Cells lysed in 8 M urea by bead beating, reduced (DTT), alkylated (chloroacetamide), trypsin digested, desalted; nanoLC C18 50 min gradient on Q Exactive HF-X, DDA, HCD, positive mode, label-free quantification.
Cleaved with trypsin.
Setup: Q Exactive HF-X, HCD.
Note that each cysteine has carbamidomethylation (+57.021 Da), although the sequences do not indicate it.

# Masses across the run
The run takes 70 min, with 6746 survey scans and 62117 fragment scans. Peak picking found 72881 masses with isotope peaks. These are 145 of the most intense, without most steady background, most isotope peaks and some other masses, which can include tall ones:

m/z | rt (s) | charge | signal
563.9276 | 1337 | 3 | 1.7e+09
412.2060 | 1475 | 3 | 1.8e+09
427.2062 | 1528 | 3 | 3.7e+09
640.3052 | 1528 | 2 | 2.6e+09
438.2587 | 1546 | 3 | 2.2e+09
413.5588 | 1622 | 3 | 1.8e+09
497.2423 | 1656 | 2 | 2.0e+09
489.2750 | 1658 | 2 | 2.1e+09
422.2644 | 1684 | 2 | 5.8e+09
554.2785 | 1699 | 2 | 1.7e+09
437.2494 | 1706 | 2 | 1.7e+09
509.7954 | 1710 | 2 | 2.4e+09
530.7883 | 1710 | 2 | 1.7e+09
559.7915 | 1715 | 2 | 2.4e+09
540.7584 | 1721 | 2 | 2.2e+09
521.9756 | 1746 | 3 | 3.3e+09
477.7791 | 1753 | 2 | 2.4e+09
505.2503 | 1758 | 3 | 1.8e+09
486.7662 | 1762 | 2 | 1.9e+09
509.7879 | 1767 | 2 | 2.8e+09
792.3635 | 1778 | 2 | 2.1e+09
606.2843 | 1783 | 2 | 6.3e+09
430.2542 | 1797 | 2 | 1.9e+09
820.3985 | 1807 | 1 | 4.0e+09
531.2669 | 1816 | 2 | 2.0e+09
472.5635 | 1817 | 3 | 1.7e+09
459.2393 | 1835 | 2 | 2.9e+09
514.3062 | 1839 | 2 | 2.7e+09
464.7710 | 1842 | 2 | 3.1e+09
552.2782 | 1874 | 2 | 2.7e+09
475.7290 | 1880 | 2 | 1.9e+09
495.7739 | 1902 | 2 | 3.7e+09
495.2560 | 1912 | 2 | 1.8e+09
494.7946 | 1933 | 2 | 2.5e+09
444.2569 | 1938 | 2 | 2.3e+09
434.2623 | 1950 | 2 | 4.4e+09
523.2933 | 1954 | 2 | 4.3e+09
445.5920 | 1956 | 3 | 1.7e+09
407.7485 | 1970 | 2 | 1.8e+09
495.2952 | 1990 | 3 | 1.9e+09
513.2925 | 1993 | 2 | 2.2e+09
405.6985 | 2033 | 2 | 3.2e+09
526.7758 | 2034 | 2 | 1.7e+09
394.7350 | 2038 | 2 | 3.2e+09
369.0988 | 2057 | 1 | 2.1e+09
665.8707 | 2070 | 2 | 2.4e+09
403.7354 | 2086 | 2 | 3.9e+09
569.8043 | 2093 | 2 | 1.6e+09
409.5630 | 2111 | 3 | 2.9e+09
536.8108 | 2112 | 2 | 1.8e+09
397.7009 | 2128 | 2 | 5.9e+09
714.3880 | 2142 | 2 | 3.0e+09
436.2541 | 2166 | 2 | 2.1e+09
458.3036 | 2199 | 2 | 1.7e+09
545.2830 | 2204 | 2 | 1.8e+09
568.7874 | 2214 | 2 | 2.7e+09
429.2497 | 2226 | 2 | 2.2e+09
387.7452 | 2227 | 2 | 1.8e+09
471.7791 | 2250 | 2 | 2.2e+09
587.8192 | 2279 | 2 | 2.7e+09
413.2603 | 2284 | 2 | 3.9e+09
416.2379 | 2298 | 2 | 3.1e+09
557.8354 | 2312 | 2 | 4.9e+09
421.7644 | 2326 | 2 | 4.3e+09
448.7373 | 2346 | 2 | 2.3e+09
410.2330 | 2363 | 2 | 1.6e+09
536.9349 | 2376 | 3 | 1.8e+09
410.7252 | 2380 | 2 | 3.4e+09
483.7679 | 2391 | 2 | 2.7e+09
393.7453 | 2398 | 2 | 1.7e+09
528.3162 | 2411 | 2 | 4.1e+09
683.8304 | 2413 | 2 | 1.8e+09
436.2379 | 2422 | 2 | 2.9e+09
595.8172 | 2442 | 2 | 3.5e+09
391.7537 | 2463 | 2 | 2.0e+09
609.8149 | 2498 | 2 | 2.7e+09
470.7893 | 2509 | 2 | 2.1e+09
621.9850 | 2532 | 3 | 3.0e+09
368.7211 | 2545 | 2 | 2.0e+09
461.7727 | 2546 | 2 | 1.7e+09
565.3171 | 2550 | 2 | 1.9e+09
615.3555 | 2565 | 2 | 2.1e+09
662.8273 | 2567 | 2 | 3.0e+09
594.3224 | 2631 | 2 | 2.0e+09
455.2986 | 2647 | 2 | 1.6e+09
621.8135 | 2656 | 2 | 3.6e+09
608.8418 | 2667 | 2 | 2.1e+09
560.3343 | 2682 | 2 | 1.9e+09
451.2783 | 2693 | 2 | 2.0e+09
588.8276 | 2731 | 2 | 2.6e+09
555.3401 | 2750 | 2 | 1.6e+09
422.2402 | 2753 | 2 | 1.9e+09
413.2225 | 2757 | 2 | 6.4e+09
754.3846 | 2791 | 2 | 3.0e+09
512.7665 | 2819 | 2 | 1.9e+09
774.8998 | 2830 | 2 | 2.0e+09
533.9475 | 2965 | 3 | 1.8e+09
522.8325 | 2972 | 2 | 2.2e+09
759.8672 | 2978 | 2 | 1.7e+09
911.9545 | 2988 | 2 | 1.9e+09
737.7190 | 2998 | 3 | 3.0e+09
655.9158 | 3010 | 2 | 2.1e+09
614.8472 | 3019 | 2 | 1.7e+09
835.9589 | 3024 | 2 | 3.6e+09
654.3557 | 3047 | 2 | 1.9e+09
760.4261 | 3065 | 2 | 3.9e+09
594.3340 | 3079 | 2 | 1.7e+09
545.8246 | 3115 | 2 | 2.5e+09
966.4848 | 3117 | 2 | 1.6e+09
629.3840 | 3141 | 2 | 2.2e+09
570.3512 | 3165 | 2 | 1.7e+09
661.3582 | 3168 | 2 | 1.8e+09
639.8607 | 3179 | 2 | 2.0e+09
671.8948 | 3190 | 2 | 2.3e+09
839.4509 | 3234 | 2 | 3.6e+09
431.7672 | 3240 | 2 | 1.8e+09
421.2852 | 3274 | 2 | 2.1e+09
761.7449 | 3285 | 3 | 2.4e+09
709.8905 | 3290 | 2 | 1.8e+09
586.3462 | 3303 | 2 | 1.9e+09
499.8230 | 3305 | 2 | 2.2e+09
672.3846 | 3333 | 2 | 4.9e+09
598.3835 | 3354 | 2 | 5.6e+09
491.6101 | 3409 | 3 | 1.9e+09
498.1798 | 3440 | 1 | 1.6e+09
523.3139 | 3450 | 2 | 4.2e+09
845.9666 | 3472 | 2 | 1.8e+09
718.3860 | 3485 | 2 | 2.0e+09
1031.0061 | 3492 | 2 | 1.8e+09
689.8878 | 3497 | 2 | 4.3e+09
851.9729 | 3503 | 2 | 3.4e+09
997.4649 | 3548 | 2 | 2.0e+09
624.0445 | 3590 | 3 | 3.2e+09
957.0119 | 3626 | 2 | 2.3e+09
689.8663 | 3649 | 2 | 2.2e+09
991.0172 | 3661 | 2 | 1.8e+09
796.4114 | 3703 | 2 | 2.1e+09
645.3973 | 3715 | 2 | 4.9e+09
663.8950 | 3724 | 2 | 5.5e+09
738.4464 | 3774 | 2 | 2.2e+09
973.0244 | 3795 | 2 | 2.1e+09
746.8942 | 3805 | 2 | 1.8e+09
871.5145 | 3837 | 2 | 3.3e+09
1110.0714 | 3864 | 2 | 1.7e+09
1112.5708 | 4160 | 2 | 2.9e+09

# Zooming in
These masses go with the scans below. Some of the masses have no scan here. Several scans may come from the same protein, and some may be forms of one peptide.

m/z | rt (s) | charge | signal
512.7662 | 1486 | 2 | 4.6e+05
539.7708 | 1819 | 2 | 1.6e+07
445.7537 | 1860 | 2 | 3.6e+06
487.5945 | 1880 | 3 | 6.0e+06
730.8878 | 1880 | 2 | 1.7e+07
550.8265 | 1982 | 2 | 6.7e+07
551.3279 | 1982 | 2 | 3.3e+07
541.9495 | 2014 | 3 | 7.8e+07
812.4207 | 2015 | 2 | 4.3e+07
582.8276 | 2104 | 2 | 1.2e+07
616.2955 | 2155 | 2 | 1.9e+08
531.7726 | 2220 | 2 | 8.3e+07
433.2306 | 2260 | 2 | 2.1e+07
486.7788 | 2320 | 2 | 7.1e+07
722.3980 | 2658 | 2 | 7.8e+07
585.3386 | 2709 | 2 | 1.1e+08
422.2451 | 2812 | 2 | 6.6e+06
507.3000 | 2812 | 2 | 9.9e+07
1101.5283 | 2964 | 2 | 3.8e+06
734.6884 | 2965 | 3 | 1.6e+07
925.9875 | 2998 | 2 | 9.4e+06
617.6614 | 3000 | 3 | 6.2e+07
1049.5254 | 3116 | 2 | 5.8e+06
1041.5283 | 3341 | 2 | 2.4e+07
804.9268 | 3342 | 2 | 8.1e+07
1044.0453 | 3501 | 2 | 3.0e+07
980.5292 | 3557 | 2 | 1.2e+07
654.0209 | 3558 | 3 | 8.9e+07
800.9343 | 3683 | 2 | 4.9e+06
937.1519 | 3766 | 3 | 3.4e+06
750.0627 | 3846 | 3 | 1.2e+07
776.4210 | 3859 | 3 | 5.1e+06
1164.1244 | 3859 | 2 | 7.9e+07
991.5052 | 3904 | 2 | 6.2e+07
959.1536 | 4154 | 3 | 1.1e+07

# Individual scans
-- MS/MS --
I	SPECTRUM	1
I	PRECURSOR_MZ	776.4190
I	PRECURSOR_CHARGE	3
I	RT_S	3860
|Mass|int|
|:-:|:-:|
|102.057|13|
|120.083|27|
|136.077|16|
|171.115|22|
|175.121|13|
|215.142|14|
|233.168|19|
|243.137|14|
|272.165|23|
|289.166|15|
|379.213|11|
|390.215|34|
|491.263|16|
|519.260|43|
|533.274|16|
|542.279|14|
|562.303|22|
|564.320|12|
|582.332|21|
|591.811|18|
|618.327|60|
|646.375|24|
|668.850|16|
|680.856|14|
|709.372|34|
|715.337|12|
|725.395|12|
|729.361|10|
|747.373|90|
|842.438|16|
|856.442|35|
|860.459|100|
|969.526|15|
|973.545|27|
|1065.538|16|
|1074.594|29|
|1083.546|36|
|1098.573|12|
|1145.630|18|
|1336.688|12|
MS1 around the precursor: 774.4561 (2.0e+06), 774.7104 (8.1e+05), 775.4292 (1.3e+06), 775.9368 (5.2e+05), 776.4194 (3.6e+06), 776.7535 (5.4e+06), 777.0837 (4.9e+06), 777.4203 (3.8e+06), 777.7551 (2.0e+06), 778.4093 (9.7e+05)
Peptide call: VATPNVGSVEEVATLLEVETNR
How sure: almost certain
From: Proline--tRNA ligase (proS, A0A7Z8G4K5)
Explained peaks:
175.121 → y1
289.166 → y2
390.215 → y3
519.260 → y4
618.327 → y5
747.373 → y6
860.459 → y7
973.545 → y8
1074.594 → y9
1145.630 → y10
171.115 → b2
272.165 → b3
582.332 → b6
1083.546 → b11
729.361 → y6-H2O
564.320 → b6-H2O
1065.538 → b11-H2O
1336.688 → b14-H2O
215.142 → int. TL
243.137 → int. LE
102.057 → E immonium

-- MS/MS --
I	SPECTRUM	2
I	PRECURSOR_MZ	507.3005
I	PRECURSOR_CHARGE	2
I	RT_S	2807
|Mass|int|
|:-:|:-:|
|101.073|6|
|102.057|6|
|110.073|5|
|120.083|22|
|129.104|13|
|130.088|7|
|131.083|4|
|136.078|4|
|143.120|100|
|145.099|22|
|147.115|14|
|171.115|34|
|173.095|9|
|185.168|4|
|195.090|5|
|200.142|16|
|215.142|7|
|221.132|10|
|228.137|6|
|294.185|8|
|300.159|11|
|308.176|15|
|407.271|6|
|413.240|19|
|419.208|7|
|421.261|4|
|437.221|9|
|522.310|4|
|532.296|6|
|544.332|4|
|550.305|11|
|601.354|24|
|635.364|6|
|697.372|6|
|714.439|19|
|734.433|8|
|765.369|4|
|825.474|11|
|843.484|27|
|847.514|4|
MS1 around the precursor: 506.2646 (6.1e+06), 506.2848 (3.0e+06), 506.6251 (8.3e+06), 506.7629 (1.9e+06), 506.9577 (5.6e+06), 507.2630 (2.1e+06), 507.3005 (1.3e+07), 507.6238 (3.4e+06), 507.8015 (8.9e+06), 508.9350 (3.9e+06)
Peptide call: GIEIGHIFK
How sure: almost certain
From: Proline--tRNA ligase (proS, A0A7Z8G4K5)
Explained peaks:
147.115 → y1
294.185 → y2
407.271 → y3
544.332 → y4
601.354 → y5
714.439 → y6
843.484 → y7
171.115 → b2
300.159 → b3
129.104 → y1-H2O
130.088 → y1-NH3
825.474 → y7-H2O
143.120 → a2
195.090 → int. GH
308.176 → int. IGH
421.261 → int. IGHI
437.221 → int. EIGH
102.057 → E immonium
110.073 → H immonium
120.083 → F immonium

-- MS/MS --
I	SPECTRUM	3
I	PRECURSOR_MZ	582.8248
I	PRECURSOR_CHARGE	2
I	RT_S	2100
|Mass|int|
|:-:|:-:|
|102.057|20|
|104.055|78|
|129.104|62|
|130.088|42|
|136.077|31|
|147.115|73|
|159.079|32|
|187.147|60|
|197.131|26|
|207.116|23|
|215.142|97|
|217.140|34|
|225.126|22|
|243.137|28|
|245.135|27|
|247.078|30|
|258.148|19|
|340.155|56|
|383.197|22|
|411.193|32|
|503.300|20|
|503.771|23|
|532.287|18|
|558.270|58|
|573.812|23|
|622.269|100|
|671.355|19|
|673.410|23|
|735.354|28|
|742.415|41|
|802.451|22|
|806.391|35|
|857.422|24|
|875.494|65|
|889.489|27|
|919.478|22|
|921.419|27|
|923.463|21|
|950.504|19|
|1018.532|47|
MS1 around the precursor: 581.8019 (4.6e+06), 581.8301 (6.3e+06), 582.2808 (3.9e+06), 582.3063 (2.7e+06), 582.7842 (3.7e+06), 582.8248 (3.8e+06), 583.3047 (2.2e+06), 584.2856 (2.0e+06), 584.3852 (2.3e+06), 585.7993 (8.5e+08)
Peptide call: TIIREEFEK
How sure: almost certain
From: Proline--tRNA ligase (proS, A0A7Z8G4K5)
Explained peaks:
147.115 → y1
950.504 → y7
215.142 → b2
742.415 → b6
889.489 → b7
1018.532 → b8
129.104 → y1-H2O
130.088 → y1-NH3
258.148 → y2-H2O
197.131 → b2-H2O
187.147 → a2
102.057 → E immonium

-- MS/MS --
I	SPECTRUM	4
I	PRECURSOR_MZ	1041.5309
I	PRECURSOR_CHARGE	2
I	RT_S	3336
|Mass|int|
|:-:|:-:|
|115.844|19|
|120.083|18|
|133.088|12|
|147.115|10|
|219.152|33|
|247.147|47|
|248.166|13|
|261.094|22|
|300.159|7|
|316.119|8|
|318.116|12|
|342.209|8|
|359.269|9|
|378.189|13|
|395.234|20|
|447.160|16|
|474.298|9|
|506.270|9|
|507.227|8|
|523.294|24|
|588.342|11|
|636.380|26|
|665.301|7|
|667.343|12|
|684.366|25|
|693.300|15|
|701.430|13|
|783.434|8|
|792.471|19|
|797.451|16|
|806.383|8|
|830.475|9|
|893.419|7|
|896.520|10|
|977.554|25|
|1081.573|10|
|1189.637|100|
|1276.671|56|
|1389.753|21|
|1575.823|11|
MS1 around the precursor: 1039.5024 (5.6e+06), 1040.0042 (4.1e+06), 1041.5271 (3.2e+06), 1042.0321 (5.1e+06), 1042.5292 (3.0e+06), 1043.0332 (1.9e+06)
Peptide call: FVMEGELSPDGQGVIQFTK
How sure: almost certain
From: Proline--tRNA ligase (proS, A0A7Z8G4K5)
Explained peaks:
147.115 → y1
248.166 → y2
395.234 → y3
523.294 → y4
636.380 → y5
792.471 → y7
977.554 → y9
1189.637 → y11
1276.671 → y12
1389.753 → y13
1575.823 → y15
247.147 → b2
378.189 → b3
693.300 → b6
806.383 → b7
893.419 → b8
506.270 → y4-NH3
219.152 → a2
665.301 → a6
261.094 → int. ME
300.159 → int. GEL
316.119 → int. EGE
318.116 → int. MEG
447.160 → int. MEGE
120.083 → F immonium

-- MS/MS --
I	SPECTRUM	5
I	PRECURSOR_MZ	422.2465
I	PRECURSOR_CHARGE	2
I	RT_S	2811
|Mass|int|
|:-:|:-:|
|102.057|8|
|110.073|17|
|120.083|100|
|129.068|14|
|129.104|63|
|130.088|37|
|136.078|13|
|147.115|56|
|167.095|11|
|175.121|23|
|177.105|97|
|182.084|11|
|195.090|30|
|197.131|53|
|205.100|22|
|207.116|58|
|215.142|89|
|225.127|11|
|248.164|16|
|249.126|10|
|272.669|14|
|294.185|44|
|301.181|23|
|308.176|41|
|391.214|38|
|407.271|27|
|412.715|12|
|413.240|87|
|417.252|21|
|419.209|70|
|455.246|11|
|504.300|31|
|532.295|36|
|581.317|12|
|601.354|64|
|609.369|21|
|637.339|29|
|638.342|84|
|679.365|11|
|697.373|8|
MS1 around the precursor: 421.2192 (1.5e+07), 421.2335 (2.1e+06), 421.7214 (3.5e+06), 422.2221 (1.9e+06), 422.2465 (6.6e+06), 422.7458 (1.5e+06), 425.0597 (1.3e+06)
Against scan 2, this peptide measures about 170.11 Da lighter. The two peak together, so the shorter may have broken off the longer in the ion source. Shared peaks include that scan's y1, y2, y3 and y5.
Peptide call: EIGHIFK
How sure: almost certain
From: Proline--tRNA ligase (proS, A0A7Z8G4K5)
Explained peaks:
147.115 → y1
294.185 → y2
407.271 → y3
272.669 → y4^2
601.354 → y5
301.181 → y5^2
697.373 → b6
129.104 → y1-H2O
130.088 → y1-NH3
225.127 → b2-H2O
419.209 → b4-H2O
532.295 → b5-H2O
679.365 → b6-H2O
102.057 → a1
215.142 → a2
413.240 → precursor-H2O^2
167.095 → int. GH-CO
195.090 → int. GH
308.176 → int. IGH
455.246 → int. GHIF
110.073 → H immonium
120.083 → F immonium

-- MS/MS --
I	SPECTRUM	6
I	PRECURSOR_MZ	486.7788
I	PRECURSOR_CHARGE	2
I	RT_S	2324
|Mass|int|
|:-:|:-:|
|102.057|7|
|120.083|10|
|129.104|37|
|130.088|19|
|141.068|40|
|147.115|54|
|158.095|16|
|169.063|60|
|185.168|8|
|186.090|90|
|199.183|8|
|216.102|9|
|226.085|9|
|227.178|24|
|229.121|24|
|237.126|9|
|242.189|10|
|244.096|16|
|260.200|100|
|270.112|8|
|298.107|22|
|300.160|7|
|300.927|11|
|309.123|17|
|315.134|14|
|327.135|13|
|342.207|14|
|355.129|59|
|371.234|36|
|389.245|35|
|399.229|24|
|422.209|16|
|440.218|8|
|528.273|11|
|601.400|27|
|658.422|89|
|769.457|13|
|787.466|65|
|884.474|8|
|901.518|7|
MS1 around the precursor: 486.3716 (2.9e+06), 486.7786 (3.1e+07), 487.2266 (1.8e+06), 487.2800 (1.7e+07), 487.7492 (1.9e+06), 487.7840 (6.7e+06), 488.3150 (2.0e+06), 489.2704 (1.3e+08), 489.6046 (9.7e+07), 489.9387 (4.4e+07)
Peptide call: ANEGIVEIK
How sure: almost certain
From: Proline--tRNA ligase (proS, A0A7Z8G4K5)
Explained peaks:
147.115 → y1
260.200 → y2
389.245 → y3
601.400 → y5
658.422 → y6
787.466 → y7
901.518 → y8
186.090 → b2
315.134 → b3
129.104 → y1-H2O
130.088 → y1-NH3
242.189 → y2-H2O
371.234 → y3-H2O
769.457 → y7-H2O
169.063 → b2-NH3
298.107 → b3-NH3
355.129 → b4-NH3
158.095 → a2
216.102 → int. NE-CO
226.085 → int. NE-H2O
229.121 → int. VE
244.096 → int. NE
300.160 → int. EGI
342.207 → int. IVE
399.229 → int. EGIV
102.057 → E immonium

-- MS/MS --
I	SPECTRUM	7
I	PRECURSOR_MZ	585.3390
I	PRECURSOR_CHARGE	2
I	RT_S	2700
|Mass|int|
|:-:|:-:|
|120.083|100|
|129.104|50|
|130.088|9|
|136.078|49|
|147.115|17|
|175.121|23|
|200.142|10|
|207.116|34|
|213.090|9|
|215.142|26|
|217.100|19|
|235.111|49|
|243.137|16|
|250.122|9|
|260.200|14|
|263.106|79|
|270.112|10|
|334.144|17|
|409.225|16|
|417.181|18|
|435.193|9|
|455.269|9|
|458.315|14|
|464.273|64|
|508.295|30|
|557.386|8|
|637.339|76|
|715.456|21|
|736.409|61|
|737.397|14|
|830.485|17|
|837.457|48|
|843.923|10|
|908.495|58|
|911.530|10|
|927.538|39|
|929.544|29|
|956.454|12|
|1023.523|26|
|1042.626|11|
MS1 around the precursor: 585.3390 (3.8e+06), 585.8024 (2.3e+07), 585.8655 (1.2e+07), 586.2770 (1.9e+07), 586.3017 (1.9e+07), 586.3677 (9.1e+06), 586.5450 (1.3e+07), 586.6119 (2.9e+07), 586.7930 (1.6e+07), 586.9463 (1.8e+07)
Peptide call: IEPDGTVGLIR
How sure: almost certain
From: DUF1934 domain-containing protein (CKN69_08875, A0A7Z8CYV4)
Explained peaks:
175.121 → y1
458.315 → y4
557.386 → y5
715.456 → y7
830.485 → y8
927.538 → y9
464.273 → y9^2
243.137 → b2
455.269 → y9-H2O^2
215.142 → a2
270.112 → int. PDG
Looks chimeric with: FDATVEVAYR, charge 2, m/z 585.80; its peaks: b2 263.106, b3 334.144, y3 409.225, b4 435.193, y4 508.295, y5 637.339, y6 736.409, y7 837.457, y8 908.495, y9 1023.523

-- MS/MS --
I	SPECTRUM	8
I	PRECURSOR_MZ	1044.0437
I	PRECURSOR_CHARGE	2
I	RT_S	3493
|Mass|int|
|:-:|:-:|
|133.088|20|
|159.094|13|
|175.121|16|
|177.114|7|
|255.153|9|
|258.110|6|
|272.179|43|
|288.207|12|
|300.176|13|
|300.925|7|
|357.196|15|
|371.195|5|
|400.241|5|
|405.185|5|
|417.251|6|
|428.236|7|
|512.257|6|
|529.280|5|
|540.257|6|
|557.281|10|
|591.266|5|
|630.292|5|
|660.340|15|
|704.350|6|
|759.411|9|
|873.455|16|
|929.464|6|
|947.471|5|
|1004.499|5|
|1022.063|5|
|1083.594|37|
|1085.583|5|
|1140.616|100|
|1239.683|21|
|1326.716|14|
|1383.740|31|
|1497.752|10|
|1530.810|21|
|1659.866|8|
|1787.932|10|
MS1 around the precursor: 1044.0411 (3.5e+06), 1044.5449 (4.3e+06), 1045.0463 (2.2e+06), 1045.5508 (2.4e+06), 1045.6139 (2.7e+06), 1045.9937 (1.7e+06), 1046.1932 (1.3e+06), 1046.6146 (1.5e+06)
Peptide call: WIGAEFGSVGPINVNEEIR
How sure: almost certain
From: Proline--tRNA ligase (proS, A0A7Z8G4K5)
Explained peaks:
175.121 → y1
288.207 → y2
417.251 → y3
660.340 → y5
759.411 → y6
873.455 → y7
1083.594 → y9
1140.616 → y10
1239.683 → y11
1326.716 → y12
1383.740 → y13
1530.810 → y14
1659.866 → y15
1787.932 → y17
300.176 → b2
357.196 → b3
428.236 → b4
557.281 → b5
704.350 → b6
947.471 → b9
1004.499 → b10
929.464 → b9-H2O
272.179 → a2
400.241 → a4
529.280 → a5
258.110 → int. GAE
371.195 → int. IGAE
405.185 → int. GAEF
159.094 → W immonium

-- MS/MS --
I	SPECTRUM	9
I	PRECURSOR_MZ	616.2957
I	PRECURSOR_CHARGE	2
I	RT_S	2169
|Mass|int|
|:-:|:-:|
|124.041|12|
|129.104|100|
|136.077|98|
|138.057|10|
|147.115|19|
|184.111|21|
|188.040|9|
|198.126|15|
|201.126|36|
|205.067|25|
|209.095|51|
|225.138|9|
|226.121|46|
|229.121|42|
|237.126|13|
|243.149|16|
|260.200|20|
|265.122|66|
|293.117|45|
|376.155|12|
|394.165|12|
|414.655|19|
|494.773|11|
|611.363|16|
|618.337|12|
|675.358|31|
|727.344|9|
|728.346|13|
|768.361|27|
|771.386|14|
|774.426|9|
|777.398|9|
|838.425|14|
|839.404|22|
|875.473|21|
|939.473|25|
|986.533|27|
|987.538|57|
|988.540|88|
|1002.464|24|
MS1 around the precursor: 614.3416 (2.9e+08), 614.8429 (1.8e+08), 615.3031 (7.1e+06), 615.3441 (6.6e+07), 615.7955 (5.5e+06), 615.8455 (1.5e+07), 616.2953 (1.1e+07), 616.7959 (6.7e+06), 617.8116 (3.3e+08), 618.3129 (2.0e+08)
Peptide call: YETYGPNLM[+15.9949]K
How sure: almost certain
From: Proline--tRNA ligase (proS, A0A7Z8G4K5)
Explained peaks:
147.115 → y1
618.337 → y5
675.358 → y6
838.425 → y7
939.473 → y8
293.117 → b2
394.165 → b3
129.104 → y1-H2O
611.363 → y6-CH4SO
774.426 → y7-CH4SO
875.473 → y8-CH4SO
376.155 → b3-H2O
265.122 → a2
136.077 → Y immonium

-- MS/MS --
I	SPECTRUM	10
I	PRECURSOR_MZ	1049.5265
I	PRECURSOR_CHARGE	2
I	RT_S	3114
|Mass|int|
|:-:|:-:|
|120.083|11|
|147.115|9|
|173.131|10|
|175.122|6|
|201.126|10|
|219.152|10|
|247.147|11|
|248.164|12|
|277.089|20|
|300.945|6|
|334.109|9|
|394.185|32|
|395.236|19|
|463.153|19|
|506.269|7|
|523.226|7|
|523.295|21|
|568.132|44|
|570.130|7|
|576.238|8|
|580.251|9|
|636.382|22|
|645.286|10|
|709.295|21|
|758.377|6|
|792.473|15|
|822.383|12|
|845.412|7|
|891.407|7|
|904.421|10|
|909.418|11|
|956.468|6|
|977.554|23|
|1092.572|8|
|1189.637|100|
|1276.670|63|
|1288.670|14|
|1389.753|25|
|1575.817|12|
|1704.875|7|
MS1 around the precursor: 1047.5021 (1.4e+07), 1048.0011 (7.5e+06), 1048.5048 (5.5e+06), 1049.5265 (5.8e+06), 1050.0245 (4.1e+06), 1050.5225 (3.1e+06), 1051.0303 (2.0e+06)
Compared with scan 4, the neutral mass is about 15.99 Da heavier. Recurring here: that scan's y4, y5, y7, y9, y11, y12, y13 and y15. Moved by the same mass: that scan's b3 to 394.185, b6 to 709.295, b7 to 822.383, b8 to 909.418.
Peptide call: FVM[+15.9949]EGELSPDGQGVIQFTK
How sure: almost certain
From: Proline--tRNA ligase (proS, A0A7Z8G4K5)
Explained peaks:
147.115 → y1
248.164 → y2
395.236 → y3
523.295 → y4
636.382 → y5
792.473 → y7
977.554 → y9
1092.572 → y10
1189.637 → y11
1276.670 → y12
1389.753 → y13
1575.817 → y15
1704.875 → y16
247.147 → b2
394.185 → b3
523.226 → b4
580.251 → b5
709.295 → b6
822.383 → b7
909.418 → b8
506.269 → y4-NH3
758.377 → b7-CH4SO
845.412 → b8-CH4SO
891.407 → b8-H2O
219.152 → a2
173.131 → int. LS-CO
201.126 → int. LS
277.089 → int. M[+15.9949]E
334.109 → int. M[+15.9949]EG
463.153 → int. M[+15.9949]EGE
120.083 → F immonium

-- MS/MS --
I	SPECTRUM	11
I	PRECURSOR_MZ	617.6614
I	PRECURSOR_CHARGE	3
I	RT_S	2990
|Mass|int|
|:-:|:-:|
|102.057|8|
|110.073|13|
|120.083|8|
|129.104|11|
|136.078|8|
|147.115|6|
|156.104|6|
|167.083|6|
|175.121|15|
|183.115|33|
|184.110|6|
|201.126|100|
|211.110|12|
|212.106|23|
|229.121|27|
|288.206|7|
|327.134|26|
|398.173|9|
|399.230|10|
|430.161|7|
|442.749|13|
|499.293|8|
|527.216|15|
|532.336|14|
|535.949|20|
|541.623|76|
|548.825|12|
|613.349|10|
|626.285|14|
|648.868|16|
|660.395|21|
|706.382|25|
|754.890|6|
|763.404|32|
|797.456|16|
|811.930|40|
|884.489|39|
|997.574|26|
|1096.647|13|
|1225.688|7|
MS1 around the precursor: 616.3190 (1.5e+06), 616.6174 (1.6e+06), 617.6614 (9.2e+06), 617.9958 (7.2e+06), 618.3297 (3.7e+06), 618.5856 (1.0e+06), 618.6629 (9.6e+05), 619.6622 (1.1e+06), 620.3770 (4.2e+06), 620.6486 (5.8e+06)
Peptide call: EVPNDAEVISHQMLLR
How sure: almost certain
From: Proline--tRNA ligase (proS, A0A7Z8G4K5)
Explained peaks:
175.121 → y1
288.206 → y2
532.336 → y4
660.395 → y5
797.456 → y6
399.230 → y6^2
884.489 → y7
442.749 → y7^2
997.574 → y8
499.293 → y8^2
1096.647 → y9
548.825 → y9^2
1225.688 → y10
613.349 → y10^2
648.868 → y11^2
706.382 → y12^2
763.404 → y13^2
811.930 → y14^2
541.623 → y14^3
229.121 → b2
626.285 → b6
754.890 → y13-NH3^2
211.110 → b2-H2O
102.057 → a1
201.126 → a2
184.110 → int. PN-CO
212.106 → int. PN
327.134 → int. PND
398.173 → int. PNDA
430.161 → int. NDAE
527.216 → int. PNDAE
110.073 → H immonium

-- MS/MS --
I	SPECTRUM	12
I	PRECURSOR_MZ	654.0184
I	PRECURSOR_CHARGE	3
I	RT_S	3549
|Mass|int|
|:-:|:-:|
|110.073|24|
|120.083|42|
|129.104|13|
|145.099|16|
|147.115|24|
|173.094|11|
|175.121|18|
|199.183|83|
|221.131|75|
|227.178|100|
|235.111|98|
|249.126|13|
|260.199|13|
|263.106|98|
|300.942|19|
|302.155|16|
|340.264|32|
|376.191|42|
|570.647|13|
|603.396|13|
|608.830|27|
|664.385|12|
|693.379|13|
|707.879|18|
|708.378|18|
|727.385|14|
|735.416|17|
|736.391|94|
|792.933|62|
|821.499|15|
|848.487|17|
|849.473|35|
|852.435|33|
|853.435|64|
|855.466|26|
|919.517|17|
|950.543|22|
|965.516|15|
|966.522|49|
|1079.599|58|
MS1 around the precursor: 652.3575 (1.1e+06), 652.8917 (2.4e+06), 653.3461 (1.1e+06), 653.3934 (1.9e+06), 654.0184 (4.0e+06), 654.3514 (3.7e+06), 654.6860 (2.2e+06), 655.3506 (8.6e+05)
Peptide call: DFLLGPTHEEAFTTLIR
How sure: almost certain
From: Proline--tRNA ligase (proS, A0A7Z8G4K5)
Explained peaks:
175.121 → y1
603.396 → y5
821.499 → y7
950.543 → y8
608.830 → y10^2
707.879 → y12^2
736.391 → y13^2
792.933 → y14^2
849.473 → y15^2
263.106 → b2
376.191 → b3
727.385 → y13-H2O^2
235.111 → a2
199.183 → int. LL-CO
221.131 → int. FT-CO
227.178 → int. LL
249.126 → int. FT
110.073 → H immonium
120.083 → F immonium
708.378 → y12^2+i

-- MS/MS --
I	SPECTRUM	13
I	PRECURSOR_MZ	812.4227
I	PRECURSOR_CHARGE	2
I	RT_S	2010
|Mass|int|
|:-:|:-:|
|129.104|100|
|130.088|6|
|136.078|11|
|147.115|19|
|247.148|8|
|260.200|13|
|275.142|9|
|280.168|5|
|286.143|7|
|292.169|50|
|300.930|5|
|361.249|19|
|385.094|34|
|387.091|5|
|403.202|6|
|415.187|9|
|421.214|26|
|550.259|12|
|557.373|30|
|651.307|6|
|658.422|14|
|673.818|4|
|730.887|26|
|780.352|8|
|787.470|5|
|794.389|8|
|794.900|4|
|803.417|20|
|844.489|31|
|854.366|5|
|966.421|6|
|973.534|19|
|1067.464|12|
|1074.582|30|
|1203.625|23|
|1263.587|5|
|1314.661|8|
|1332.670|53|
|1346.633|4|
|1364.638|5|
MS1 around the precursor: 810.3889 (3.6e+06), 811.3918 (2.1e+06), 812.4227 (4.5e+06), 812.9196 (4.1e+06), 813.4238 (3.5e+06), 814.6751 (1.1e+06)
Peptide call: YKEETEGETPVTIK
How sure: almost certain
From: DUF1934 domain-containing protein (CKN69_08875, A0A7Z8CYV4)
Explained peaks:
147.115 → y1
260.200 → y2
361.249 → y3
557.373 → y5
658.422 → y6
787.470 → y7
844.489 → y8
973.534 → y9
1074.582 → y10
1203.625 → y11
1332.670 → y12
730.887 → y13^2
292.169 → b2
421.214 → b3
550.259 → b4
651.307 → b5
780.352 → b6
966.421 → b8
1067.464 → b9
1263.587 → b11
1364.638 → b12
129.104 → y1-H2O
130.088 → y1-NH3
1314.661 → y12-H2O
275.142 → b2-NH3
403.202 → b3-H2O
1346.633 → b12-H2O
673.818 → b12-H2O^2
803.417 → precursor-H2O^2
136.078 → Y immonium

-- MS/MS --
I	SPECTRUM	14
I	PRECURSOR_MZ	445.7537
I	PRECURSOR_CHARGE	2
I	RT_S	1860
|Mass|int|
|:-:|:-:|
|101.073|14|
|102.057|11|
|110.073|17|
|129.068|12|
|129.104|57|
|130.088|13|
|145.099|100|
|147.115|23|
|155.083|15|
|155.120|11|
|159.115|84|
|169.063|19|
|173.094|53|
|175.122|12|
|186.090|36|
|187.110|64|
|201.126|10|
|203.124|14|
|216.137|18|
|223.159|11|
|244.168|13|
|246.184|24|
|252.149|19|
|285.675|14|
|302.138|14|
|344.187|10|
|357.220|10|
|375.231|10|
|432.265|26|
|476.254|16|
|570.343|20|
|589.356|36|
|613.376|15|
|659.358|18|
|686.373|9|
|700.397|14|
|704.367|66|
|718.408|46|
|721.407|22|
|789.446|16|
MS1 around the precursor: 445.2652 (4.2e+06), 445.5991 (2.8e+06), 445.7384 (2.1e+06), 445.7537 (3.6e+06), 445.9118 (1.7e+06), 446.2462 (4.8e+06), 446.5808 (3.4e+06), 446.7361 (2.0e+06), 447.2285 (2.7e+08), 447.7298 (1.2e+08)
Peptide call: TAETIEVK
How sure: almost certain
From: Proline--tRNA ligase (proS, A0A7Z8G4K5)
Explained peaks:
147.115 → y1
246.184 → y2
375.231 → y3
718.408 → y6
789.446 → y7
173.094 → b2
302.138 → b3
129.104 → y1-H2O
130.088 → y1-NH3
357.220 → y3-H2O
700.397 → y6-H2O
155.083 → b2-H2O
145.099 → a2
344.187 → int. ETI
102.057 → E immonium

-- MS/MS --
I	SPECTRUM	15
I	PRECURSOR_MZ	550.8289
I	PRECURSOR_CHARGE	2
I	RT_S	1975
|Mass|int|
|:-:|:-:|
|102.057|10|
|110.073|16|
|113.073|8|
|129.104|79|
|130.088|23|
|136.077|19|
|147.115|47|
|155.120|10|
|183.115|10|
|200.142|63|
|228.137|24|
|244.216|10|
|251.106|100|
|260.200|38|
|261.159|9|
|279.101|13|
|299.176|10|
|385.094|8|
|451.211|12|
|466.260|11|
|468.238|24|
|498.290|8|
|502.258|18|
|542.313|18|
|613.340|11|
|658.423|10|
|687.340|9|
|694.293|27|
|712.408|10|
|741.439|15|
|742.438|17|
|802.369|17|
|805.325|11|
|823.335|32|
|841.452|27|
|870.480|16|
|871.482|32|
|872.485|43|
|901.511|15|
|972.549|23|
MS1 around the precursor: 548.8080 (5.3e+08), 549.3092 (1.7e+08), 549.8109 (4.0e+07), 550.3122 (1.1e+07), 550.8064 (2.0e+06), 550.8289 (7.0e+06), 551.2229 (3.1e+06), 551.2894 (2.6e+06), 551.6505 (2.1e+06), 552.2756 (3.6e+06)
Compared with scan 6, the neutral mass is about 128.10 Da heavier. The peaks in common include that scan's y1, y2, y6 and y8.
Peptide call: KANEGIVEIK
How sure: almost certain
From: Proline--tRNA ligase (proS, A0A7Z8G4K5)
Explained peaks:
147.115 → y1
260.200 → y2
658.423 → y6
901.511 → y8
972.549 → y9
200.142 → b2
613.340 → b6
712.408 → b7
841.452 → b8
129.104 → y1-H2O
130.088 → y1-NH3
183.115 → b2-NH3
542.313 → precursor-NH3^2
102.057 → E immonium

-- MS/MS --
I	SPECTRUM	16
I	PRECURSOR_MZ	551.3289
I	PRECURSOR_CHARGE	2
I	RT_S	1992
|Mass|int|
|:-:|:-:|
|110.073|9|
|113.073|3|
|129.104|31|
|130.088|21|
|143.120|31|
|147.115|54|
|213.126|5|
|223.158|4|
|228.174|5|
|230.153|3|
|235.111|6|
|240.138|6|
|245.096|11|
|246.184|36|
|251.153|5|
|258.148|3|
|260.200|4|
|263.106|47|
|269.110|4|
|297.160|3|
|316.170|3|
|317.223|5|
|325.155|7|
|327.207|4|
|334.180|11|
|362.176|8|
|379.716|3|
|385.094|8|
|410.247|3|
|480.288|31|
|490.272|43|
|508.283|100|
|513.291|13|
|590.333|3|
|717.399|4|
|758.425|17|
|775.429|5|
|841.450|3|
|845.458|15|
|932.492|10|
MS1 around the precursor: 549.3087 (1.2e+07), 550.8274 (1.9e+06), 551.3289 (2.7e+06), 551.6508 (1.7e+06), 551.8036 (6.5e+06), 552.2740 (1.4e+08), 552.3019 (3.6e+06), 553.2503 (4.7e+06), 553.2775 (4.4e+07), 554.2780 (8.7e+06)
Peptide call: unassigned

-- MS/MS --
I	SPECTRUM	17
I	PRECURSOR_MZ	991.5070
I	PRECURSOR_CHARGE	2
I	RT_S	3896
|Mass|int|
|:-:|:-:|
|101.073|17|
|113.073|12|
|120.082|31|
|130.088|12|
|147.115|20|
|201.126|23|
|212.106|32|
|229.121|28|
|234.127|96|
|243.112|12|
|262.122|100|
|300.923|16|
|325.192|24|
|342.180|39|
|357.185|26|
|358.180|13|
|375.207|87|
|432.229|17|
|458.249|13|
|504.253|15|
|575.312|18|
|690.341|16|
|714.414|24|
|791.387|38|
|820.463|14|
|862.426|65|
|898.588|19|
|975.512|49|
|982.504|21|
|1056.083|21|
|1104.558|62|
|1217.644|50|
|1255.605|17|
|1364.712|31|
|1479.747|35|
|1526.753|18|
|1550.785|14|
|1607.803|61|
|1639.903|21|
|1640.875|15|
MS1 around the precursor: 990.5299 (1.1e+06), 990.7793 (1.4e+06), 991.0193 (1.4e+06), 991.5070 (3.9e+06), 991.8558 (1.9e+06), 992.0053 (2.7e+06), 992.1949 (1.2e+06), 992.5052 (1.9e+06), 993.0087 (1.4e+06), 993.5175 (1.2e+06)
Peptide call: NFLGADFLELATDEEAVK
How sure: almost certain
From: Proline--tRNA ligase (proS, A0A7Z8G4K5)
Explained peaks:
147.115 → y1
575.312 → y5
690.341 → y6
791.387 → y7
862.426 → y8
975.512 → y9
1104.558 → y10
1217.644 → y11
1364.712 → y12
1479.747 → y13
1550.785 → y14
1607.803 → y15
262.122 → b2
375.207 → b3
432.229 → b4
130.088 → y1-NH3
358.180 → b3-NH3
234.127 → a2
982.504 → precursor-H2O^2
357.185 → int. LGAD
120.082 → F immonium

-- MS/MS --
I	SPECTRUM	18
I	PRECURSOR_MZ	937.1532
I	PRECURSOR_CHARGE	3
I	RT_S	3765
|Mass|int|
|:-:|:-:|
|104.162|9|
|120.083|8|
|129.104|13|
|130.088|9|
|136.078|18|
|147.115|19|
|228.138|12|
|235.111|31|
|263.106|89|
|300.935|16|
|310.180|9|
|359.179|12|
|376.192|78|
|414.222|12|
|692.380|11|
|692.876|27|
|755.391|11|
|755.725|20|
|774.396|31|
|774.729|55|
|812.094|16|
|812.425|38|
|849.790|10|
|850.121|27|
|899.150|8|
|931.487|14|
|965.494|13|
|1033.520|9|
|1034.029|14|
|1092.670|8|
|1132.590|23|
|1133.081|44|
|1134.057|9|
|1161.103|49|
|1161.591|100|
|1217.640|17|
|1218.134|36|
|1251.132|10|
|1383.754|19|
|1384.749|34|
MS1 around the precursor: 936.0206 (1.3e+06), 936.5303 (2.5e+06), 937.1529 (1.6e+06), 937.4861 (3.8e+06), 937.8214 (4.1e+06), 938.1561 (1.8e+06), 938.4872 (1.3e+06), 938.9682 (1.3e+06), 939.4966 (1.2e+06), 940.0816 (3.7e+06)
Compared with scan 12, this peptide measures about 849.40 Da heavier. Shared peaks include scan 12's b2 and b3. Shifted by that mass, divided by the ion's charge: scan 12's y10^2 to 1033.520 (y17^2 here), y14^2 to 1217.640 (y21^2 here).
Peptide call: DFLLGPTHEEAFTTLIRDEINSYK
How sure: about even
From: Proline--tRNA ligase (proS, A0A7Z8G4K5), if the peptide is right
Explained peaks:
147.115 → y1
310.180 → y2
1033.520 → y17^2
1217.640 → y21^2
812.094 → y21^3
849.790 → y22^3
263.106 → b2
376.192 → b3
129.104 → y1-H2O
130.088 → y1-NH3
235.111 → a2
120.083 → F immonium
136.078 → Y immonium
812.425 → y21^3+i
850.121 → y22^3+i
1034.029 → y17^2+i
1218.134 → y21^2+i

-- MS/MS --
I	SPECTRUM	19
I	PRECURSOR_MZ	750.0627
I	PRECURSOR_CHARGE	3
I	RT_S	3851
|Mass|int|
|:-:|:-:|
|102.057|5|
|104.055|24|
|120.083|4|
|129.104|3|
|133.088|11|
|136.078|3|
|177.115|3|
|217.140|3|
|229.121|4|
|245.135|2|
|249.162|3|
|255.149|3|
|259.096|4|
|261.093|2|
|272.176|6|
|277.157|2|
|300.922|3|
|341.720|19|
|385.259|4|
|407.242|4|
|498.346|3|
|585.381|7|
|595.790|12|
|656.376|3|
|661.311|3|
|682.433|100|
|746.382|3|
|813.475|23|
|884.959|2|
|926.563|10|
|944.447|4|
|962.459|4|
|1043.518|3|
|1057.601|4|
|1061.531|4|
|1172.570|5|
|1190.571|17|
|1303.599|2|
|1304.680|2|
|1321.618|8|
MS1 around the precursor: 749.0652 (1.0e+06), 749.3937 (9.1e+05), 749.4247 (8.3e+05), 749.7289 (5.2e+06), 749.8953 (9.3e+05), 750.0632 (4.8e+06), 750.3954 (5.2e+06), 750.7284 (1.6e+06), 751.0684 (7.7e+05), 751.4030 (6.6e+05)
Peptide call: EEFEKIDAVEMLMPSLLPR as its M+1 isotope
How sure: almost certain
From: Proline--tRNA ligase (proS, A0A7Z8G4K5)
Explained peaks:
272.176 → y2
385.259 → y3
498.346 → y4
585.381 → y5
682.433 → y6
341.720 → y6^2
813.475 → y7
407.242 → y7^2
926.563 → y8
1057.601 → y9
259.096 → b2
962.459 → b8
1061.531 → b9
1190.571 → b10
595.790 → b10^2
1321.618 → b11
661.311 → b11^2
255.149 → y2-NH3
944.447 → b8-H2O
1043.518 → b9-H2O
1172.570 → b10-H2O
1303.599 → b11-H2O
102.057 → a1
217.140 → int. ML-CO
229.121 → int. ID
245.135 → int. ML
261.093 → int. EM
104.055 → M immonium
120.083 → F immonium

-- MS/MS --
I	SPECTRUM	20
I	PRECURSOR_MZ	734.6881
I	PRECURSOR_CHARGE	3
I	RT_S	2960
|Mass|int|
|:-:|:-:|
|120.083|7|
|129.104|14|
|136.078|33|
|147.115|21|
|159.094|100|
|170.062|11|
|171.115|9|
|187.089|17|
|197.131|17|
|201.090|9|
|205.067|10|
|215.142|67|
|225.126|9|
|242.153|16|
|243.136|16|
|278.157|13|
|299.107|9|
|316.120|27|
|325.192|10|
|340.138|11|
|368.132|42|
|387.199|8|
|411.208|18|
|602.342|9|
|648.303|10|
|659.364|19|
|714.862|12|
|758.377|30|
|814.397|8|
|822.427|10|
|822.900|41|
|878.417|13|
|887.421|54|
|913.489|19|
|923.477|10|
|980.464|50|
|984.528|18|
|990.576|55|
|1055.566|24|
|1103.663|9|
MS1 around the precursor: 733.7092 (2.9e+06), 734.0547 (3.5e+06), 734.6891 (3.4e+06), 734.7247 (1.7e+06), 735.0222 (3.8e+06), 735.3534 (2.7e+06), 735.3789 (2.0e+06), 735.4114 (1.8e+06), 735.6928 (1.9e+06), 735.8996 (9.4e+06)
Peptide call: ELWEESGRYETYGPNLMK
How sure: almost certain
From: Proline--tRNA ligase (proS, A0A7Z8G4K5)
Explained peaks:
147.115 → y1
278.157 → y2
602.342 → y5
659.364 → y6
822.427 → y7
923.477 → y8
714.862 → y12^2
758.377 → y13^2
822.900 → y14^2
887.421 → y15^2
980.464 → y16^2
243.136 → b2
129.104 → y1-H2O
878.417 → y15-H2O^2
225.126 → b2-H2O
411.208 → b3-H2O
215.142 → a2
325.192 → int. PNL
136.078 → Y immonium
159.094 → W immonium
Looks chimeric with: AEDVAAGFQIYASK, charge 2, m/z 735.38; its peaks: b2 201.090, b3 316.120, y8 913.489, y9 984.528, y10 1055.566

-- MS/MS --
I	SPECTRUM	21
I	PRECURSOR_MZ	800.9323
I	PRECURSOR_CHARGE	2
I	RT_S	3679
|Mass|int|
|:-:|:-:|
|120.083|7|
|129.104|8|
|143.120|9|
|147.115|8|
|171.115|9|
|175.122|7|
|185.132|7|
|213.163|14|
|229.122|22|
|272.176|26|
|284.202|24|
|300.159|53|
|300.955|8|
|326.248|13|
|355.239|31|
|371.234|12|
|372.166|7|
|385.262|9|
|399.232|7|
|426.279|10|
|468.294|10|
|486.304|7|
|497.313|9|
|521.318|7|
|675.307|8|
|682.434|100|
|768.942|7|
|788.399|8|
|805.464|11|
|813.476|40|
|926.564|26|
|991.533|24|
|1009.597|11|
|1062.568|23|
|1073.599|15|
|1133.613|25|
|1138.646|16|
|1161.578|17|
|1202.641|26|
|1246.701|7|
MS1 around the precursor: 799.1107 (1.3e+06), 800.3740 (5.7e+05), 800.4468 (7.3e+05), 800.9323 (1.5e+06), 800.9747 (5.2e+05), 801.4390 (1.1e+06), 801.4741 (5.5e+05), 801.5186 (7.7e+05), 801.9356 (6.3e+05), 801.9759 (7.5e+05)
Peptide call: IDAVEM[+15.9949]LMPSLLPR
How sure: highly likely
From: Proline--tRNA ligase (proS, A0A7Z8G4K5)
Explained peaks:
175.122 → y1
272.176 → y2
385.262 → y3
682.434 → y6
813.476 → y7
926.564 → y8
1073.599 → y9
1202.641 → y10
229.122 → b2
300.159 → b3
399.232 → b4
675.307 → b6
788.399 → b7
1009.597 → y9-CH4SO
1138.646 → y10-CH4SO
371.234 → a4
768.942 → precursor-CH4SO^2
143.120 → int. AV-CO
171.115 → int. AV

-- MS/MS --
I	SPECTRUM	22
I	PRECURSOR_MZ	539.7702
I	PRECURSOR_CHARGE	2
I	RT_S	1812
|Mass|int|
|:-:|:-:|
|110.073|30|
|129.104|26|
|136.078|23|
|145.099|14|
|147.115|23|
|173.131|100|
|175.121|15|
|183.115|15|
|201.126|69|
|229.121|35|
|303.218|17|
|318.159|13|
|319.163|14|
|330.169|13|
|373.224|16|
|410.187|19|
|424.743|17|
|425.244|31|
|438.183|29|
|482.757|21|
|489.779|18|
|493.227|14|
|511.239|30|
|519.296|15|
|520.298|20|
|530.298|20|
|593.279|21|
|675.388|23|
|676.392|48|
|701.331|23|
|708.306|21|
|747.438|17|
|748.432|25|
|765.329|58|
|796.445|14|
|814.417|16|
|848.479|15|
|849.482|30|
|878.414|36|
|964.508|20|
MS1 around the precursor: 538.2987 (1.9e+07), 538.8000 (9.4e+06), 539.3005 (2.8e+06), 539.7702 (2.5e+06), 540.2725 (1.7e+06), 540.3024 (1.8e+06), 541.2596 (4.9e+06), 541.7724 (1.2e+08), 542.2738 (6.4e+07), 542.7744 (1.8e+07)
Peptide call: SIIGDGGAM[+15.9949]GGK
How sure: highly likely
From: Proline--tRNA ligase (proS, A0A7Z8G4K5)
Explained peaks:
147.115 → y1
593.279 → y7
708.306 → y8
765.329 → y9
878.414 → y10
201.126 → b2
129.104 → y1-H2O
701.331 → y9-CH4SO
814.417 → y10-CH4SO
183.115 → b2-H2O
173.131 → a2

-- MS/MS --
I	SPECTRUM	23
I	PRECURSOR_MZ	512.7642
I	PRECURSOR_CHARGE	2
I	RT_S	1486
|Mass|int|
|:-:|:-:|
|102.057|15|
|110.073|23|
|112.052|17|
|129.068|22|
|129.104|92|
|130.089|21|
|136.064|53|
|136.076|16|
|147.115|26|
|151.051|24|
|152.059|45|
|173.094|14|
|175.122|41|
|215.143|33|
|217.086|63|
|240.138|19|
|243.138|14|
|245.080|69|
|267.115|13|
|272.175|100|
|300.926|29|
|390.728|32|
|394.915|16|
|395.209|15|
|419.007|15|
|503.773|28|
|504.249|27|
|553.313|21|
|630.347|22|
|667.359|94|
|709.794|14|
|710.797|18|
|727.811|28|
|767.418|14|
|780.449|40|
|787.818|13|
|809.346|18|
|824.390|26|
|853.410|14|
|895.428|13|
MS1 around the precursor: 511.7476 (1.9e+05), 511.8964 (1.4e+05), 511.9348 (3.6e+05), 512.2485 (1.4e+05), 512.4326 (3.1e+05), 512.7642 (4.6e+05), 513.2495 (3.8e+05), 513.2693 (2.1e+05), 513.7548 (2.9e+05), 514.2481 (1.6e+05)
Peptide call: DEINSYKR
How sure: highly likely
From: Proline--tRNA ligase (proS, A0A7Z8G4K5)
Explained peaks:
175.122 → y1
553.313 → y4
667.359 → y5
780.449 → y6
390.728 → y6^2
245.080 → b2
217.086 → a2
504.249 → precursor-NH3^2
102.057 → E immonium
136.076 → Y immonium

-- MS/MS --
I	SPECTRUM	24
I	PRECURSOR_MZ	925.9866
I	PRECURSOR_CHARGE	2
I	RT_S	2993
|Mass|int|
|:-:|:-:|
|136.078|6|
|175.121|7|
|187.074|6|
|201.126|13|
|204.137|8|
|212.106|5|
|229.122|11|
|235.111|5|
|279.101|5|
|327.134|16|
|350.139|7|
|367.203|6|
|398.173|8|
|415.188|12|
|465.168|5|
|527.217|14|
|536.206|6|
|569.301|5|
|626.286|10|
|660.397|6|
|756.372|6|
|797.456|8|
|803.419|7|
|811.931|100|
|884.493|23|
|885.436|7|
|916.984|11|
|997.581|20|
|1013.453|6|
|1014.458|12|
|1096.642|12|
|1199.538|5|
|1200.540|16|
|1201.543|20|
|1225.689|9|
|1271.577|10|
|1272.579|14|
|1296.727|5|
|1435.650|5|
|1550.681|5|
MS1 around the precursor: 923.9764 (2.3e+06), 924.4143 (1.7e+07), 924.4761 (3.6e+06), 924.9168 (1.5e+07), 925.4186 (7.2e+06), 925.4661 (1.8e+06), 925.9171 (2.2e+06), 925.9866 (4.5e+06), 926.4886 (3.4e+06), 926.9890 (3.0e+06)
Same neutral mass as scan 11, at another charge and at about the same time. Shared peaks include that scan's y1, y5, y6, y7, y8, y9, y10 and y14^2.
Peptide call: EVPNDAEVISHQMLLR
How sure: almost certain
From: Proline--tRNA ligase (proS, A0A7Z8G4K5)
Explained peaks:
175.121 → y1
660.397 → y5
797.456 → y6
884.493 → y7
997.581 → y8
1096.642 → y9
1225.689 → y10
1296.727 → y11
811.931 → y14^2
229.122 → b2
626.286 → b6
803.419 → y14-NH3^2
201.126 → a2
916.984 → precursor-H2O^2
212.106 → int. PN
327.134 → int. PND
398.173 → int. PNDA
527.217 → int. PNDAE
Looks chimeric with: ADIDYAWEEADTTYGK, charge 2, m/z 924.42; its peaks: b2 187.074, y2 204.137, y3 367.203, b4 415.188, y5 569.301, y9 1013.453, y10 1199.538

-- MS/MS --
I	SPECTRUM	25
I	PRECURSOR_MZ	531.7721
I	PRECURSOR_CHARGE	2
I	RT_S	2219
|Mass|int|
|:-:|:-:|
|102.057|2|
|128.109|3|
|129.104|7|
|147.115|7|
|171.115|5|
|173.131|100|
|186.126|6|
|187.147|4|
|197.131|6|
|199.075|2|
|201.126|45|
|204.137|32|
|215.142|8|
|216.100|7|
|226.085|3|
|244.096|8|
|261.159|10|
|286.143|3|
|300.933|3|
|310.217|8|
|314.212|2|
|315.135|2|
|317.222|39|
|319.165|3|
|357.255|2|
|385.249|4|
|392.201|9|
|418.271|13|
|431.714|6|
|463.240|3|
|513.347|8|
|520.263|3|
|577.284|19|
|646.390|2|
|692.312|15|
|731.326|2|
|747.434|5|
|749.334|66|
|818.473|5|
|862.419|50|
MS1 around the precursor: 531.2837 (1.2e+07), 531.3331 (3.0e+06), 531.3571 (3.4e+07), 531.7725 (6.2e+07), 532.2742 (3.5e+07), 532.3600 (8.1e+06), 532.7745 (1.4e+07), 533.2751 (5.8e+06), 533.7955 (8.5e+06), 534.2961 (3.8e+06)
Relative to scan 22, this peptide measures about 16.00 Da lighter. The peaks in common include scan 22's b2 and y1. Shifted by that mass: scan 22's y7 to 577.284, y8 to 692.312, y9 to 749.334, y10 to 862.419.
Peptide call: SIIGDGGAMGGK
How sure: almost certain
From: Proline--tRNA ligase (proS, A0A7Z8G4K5)
Explained peaks:
147.115 → y1
204.137 → y2
261.159 → y3
392.201 → y4
463.240 → y5
520.263 → y6
577.284 → y7
692.312 → y8
749.334 → y9
862.419 → y10
431.714 → y10^2
201.126 → b2
314.212 → b3
129.104 → y1-H2O
186.126 → y2-H2O
731.326 → y9-H2O
173.131 → a2
171.115 → int. IG
286.143 → int. IGD
Looks chimeric with: NEATITLDGK, charge 2, m/z 531.28; its peaks: b2 244.096, b3 315.135, y3 319.165, y6 646.390, y7 747.434, y8 818.473

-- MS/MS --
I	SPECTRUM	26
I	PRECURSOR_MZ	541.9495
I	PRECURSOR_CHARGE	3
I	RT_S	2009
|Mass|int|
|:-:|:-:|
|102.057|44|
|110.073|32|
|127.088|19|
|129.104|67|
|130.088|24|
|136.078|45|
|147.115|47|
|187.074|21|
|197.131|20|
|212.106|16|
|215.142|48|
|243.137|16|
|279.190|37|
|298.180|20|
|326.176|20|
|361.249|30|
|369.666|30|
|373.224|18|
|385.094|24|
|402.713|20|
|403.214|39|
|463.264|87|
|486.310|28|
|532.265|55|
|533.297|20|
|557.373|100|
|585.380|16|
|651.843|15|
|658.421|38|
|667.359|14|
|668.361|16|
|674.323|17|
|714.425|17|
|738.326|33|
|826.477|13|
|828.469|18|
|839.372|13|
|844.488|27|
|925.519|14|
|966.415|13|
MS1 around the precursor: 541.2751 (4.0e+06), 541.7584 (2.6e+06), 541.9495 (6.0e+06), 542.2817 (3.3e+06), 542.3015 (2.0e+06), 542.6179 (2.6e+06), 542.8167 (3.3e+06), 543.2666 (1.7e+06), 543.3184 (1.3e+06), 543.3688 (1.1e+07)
Same neutral mass as scan 13, at another charge and at about the same time. Shared peaks include scan 13's b8, y1, y3, y5, y6 and y8.
Peptide call: YKEETEGETPVTIK
How sure: highly likely
From: DUF1934 domain-containing protein (CKN69_08875, A0A7Z8CYV4)
Explained peaks:
147.115 → y1
361.249 → y3
557.373 → y5
279.190 → y5^2
658.421 → y6
844.488 → y8
966.415 → b8
129.104 → y1-H2O
130.088 → y1-NH3
826.477 → y8-H2O
298.180 → int. TPV
102.057 → E immonium
136.078 → Y immonium

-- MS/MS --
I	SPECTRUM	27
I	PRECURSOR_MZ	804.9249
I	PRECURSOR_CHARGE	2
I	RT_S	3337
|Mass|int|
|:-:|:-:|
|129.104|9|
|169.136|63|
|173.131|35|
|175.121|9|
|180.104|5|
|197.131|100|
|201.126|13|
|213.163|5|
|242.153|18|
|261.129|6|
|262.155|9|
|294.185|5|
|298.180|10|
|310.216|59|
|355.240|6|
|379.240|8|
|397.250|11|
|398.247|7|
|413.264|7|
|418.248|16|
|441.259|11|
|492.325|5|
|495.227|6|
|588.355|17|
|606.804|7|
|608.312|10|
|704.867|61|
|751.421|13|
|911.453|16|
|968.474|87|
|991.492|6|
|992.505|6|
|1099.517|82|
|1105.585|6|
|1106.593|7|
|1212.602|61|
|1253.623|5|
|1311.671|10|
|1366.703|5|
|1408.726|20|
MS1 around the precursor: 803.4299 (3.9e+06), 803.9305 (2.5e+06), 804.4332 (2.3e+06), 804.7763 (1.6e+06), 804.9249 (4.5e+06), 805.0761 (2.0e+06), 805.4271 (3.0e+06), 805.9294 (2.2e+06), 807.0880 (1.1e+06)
Peptide call: SIPVIMGCYGIGVSR
How sure: almost certain
From: Proline--tRNA ligase (proS, A0A7Z8G4K5)
Explained peaks:
175.121 → y1
262.155 → y2
418.248 → y4
588.355 → y6
751.421 → y7
911.453 → y8
968.474 → y9
1099.517 → y10
1212.602 → y11
606.804 → y11^2
1311.671 → y12
1408.726 → y13
704.867 → y13^2
201.126 → b2
298.180 → b3
397.250 → b4
379.240 → b4-H2O
492.325 → b5-H2O
173.131 → a2
169.136 → int. PV-CO
197.131 → int. PV
213.163 → int. VI
310.216 → int. IPV
441.259 → int. PVIM

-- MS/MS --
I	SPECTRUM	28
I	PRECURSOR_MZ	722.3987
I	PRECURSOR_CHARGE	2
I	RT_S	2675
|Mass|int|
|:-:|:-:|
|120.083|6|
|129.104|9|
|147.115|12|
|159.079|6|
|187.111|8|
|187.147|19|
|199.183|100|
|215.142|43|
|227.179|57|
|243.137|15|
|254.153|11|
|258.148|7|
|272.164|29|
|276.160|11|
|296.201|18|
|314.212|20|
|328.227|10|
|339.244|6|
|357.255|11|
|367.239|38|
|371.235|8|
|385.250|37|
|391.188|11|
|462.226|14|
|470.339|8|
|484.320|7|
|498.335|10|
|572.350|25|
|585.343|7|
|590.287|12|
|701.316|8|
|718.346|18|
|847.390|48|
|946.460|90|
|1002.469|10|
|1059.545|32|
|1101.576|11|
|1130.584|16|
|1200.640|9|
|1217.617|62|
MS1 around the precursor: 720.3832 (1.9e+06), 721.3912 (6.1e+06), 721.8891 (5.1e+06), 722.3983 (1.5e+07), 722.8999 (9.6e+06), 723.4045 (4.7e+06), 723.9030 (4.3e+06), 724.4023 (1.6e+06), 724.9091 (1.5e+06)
Peptide call: LLSAIVEQQADEK
How sure: almost certain
From: Proline--tRNA ligase (proS, A0A7Z8G4K5)
Explained peaks:
147.115 → y1
276.160 → y2
391.188 → y3
462.226 → y4
590.287 → y5
718.346 → y6
847.390 → y7
946.460 → y8
1059.545 → y9
1130.584 → y10
1217.617 → y11
227.179 → b2
314.212 → b3
385.250 → b4
498.335 → b5
129.104 → y1-H2O
258.148 → y2-H2O
701.316 → y6-NH3
296.201 → b3-H2O
367.239 → b4-H2O
199.183 → a2
357.255 → a4
470.339 → a5
159.079 → int. SA
254.153 → int. LSA-H2O
272.164 → int. LSA
371.235 → int. SAIV

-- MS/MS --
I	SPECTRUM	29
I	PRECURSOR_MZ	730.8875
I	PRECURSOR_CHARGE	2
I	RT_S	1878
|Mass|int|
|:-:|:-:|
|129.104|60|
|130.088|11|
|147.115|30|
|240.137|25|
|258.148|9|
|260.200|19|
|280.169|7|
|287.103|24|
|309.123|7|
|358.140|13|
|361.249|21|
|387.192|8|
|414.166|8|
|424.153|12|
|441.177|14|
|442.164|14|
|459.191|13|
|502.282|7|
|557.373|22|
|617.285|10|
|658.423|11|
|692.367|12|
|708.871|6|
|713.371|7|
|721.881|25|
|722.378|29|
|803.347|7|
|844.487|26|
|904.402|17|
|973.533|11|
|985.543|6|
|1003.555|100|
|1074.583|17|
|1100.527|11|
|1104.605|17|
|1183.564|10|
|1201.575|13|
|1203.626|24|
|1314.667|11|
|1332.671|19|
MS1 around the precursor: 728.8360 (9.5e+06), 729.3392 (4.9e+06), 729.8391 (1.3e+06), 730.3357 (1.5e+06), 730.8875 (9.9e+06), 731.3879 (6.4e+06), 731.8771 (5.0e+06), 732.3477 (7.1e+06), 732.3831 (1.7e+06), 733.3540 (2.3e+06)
Compared with scan 26, the neutral mass is about 163.07 Da lighter. Recurring here: scan 26's y1, y3, y5, y6 and y8. Shifted by that mass: that scan's b8 to 803.347 (b7 here).
Peptide call: KEETEGETPVTIK
How sure: almost certain
From: DUF1934 domain-containing protein (CKN69_08875, A0A7Z8CYV4)
Explained peaks:
147.115 → y1
260.200 → y2
361.249 → y3
557.373 → y5
658.423 → y6
844.487 → y8
973.533 → y9
1074.583 → y10
1203.626 → y11
1332.671 → y12
258.148 → b2
387.192 → b3
617.285 → b5
803.347 → b7
904.402 → b8
1100.527 → b10
1201.575 → b11
1314.667 → b12
129.104 → y1-H2O
130.088 → y1-NH3
240.137 → b2-H2O
1183.564 → b11-H2O
721.881 → precursor-H2O^2
722.378 → precursor-NH3^2

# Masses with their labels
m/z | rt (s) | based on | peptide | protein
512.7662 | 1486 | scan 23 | DEINSYKR | proS
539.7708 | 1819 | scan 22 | SIIGDGGAM[+15.9949]GGK | proS
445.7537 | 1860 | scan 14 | TAETIEVK | proS
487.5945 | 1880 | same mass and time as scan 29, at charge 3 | KEETEGETPVTIK | DUF1934 domain-containing protein (A0A7Z8CYV4)
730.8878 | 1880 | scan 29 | KEETEGETPVTIK | DUF1934 domain-containing protein (A0A7Z8CYV4)
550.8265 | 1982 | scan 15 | KANEGIVEIK | proS
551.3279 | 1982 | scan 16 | not assigned | -
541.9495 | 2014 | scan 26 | YKEETEGETPVTIK | DUF1934 domain-containing protein (A0A7Z8CYV4)
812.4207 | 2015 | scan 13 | YKEETEGETPVTIK | DUF1934 domain-containing protein (A0A7Z8CYV4)
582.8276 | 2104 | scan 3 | TIIREEFEK | proS
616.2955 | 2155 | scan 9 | YETYGPNLM[+15.9949]K | proS
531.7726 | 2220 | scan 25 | SIIGDGGAMGGK | proS
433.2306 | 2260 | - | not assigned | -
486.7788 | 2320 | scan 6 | ANEGIVEIK | proS
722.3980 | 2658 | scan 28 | LLSAIVEQQADEK | proS
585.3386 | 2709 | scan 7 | IEPDGTVGLIR | DUF1934 domain-containing protein (A0A7Z8CYV4)
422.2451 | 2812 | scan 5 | EIGHIFK | proS
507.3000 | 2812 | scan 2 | GIEIGHIFK | proS
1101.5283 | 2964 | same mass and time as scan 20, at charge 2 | ELWEESGRYETYGPNLMK | proS
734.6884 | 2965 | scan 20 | ELWEESGRYETYGPNLMK | proS
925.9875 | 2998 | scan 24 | EVPNDAEVISHQMLLR | proS
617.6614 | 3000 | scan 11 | EVPNDAEVISHQMLLR | proS
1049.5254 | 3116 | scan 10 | FVM[+15.9949]EGELSPDGQGVIQFTK | proS
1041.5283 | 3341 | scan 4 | FVMEGELSPDGQGVIQFTK | proS
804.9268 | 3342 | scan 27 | SIPVIMGCYGIGVSR | proS
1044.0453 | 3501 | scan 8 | WIGAEFGSVGPINVNEEIR | proS
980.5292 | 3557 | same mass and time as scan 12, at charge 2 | DFLLGPTHEEAFTTLIR | proS
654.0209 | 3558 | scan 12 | DFLLGPTHEEAFTTLIR | proS
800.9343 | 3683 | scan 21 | IDAVEM[+15.9949]LMPSLLPR | proS
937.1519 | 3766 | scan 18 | DFLLGPTHEEAFTTLIRDEINSYK (uncertain) | proS, if the peptide is right
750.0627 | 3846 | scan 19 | EEFEKIDAVEMLMPSLLPR as its M+1 isotope | proS
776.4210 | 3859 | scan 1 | VATPNVGSVEEVATLLEVETNR | proS
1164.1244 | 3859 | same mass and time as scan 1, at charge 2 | VATPNVGSVEEVATLLEVETNR | proS
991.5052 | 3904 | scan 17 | NFLGADFLELATDEEAVK | proS
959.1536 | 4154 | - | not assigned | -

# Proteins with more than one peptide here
- Scans 1, 2, 3, 4, 5, 6, 8, 9, 10, 11, 12, 14, 15, 17, 19, 20, 21, 22, 23, 24, 25, 27 and 28: 20 peptides of Proline--tRNA ligase (proS, A0A7Z8G4K5). These scans cover residues 13-28, 55-95, 103-127, 194-205, 255-276, 307-343, 386-413, 433-460, 533-542 and 546-553 of its 568 residues. Scan 18 may belong here too.
- Scans 7, 13, 26 and 29: 3 peptides of DUF1934 domain-containing protein (CKN69_08875, A0A7Z8CYV4). These scans cover residues 45-69 of its 142 residues.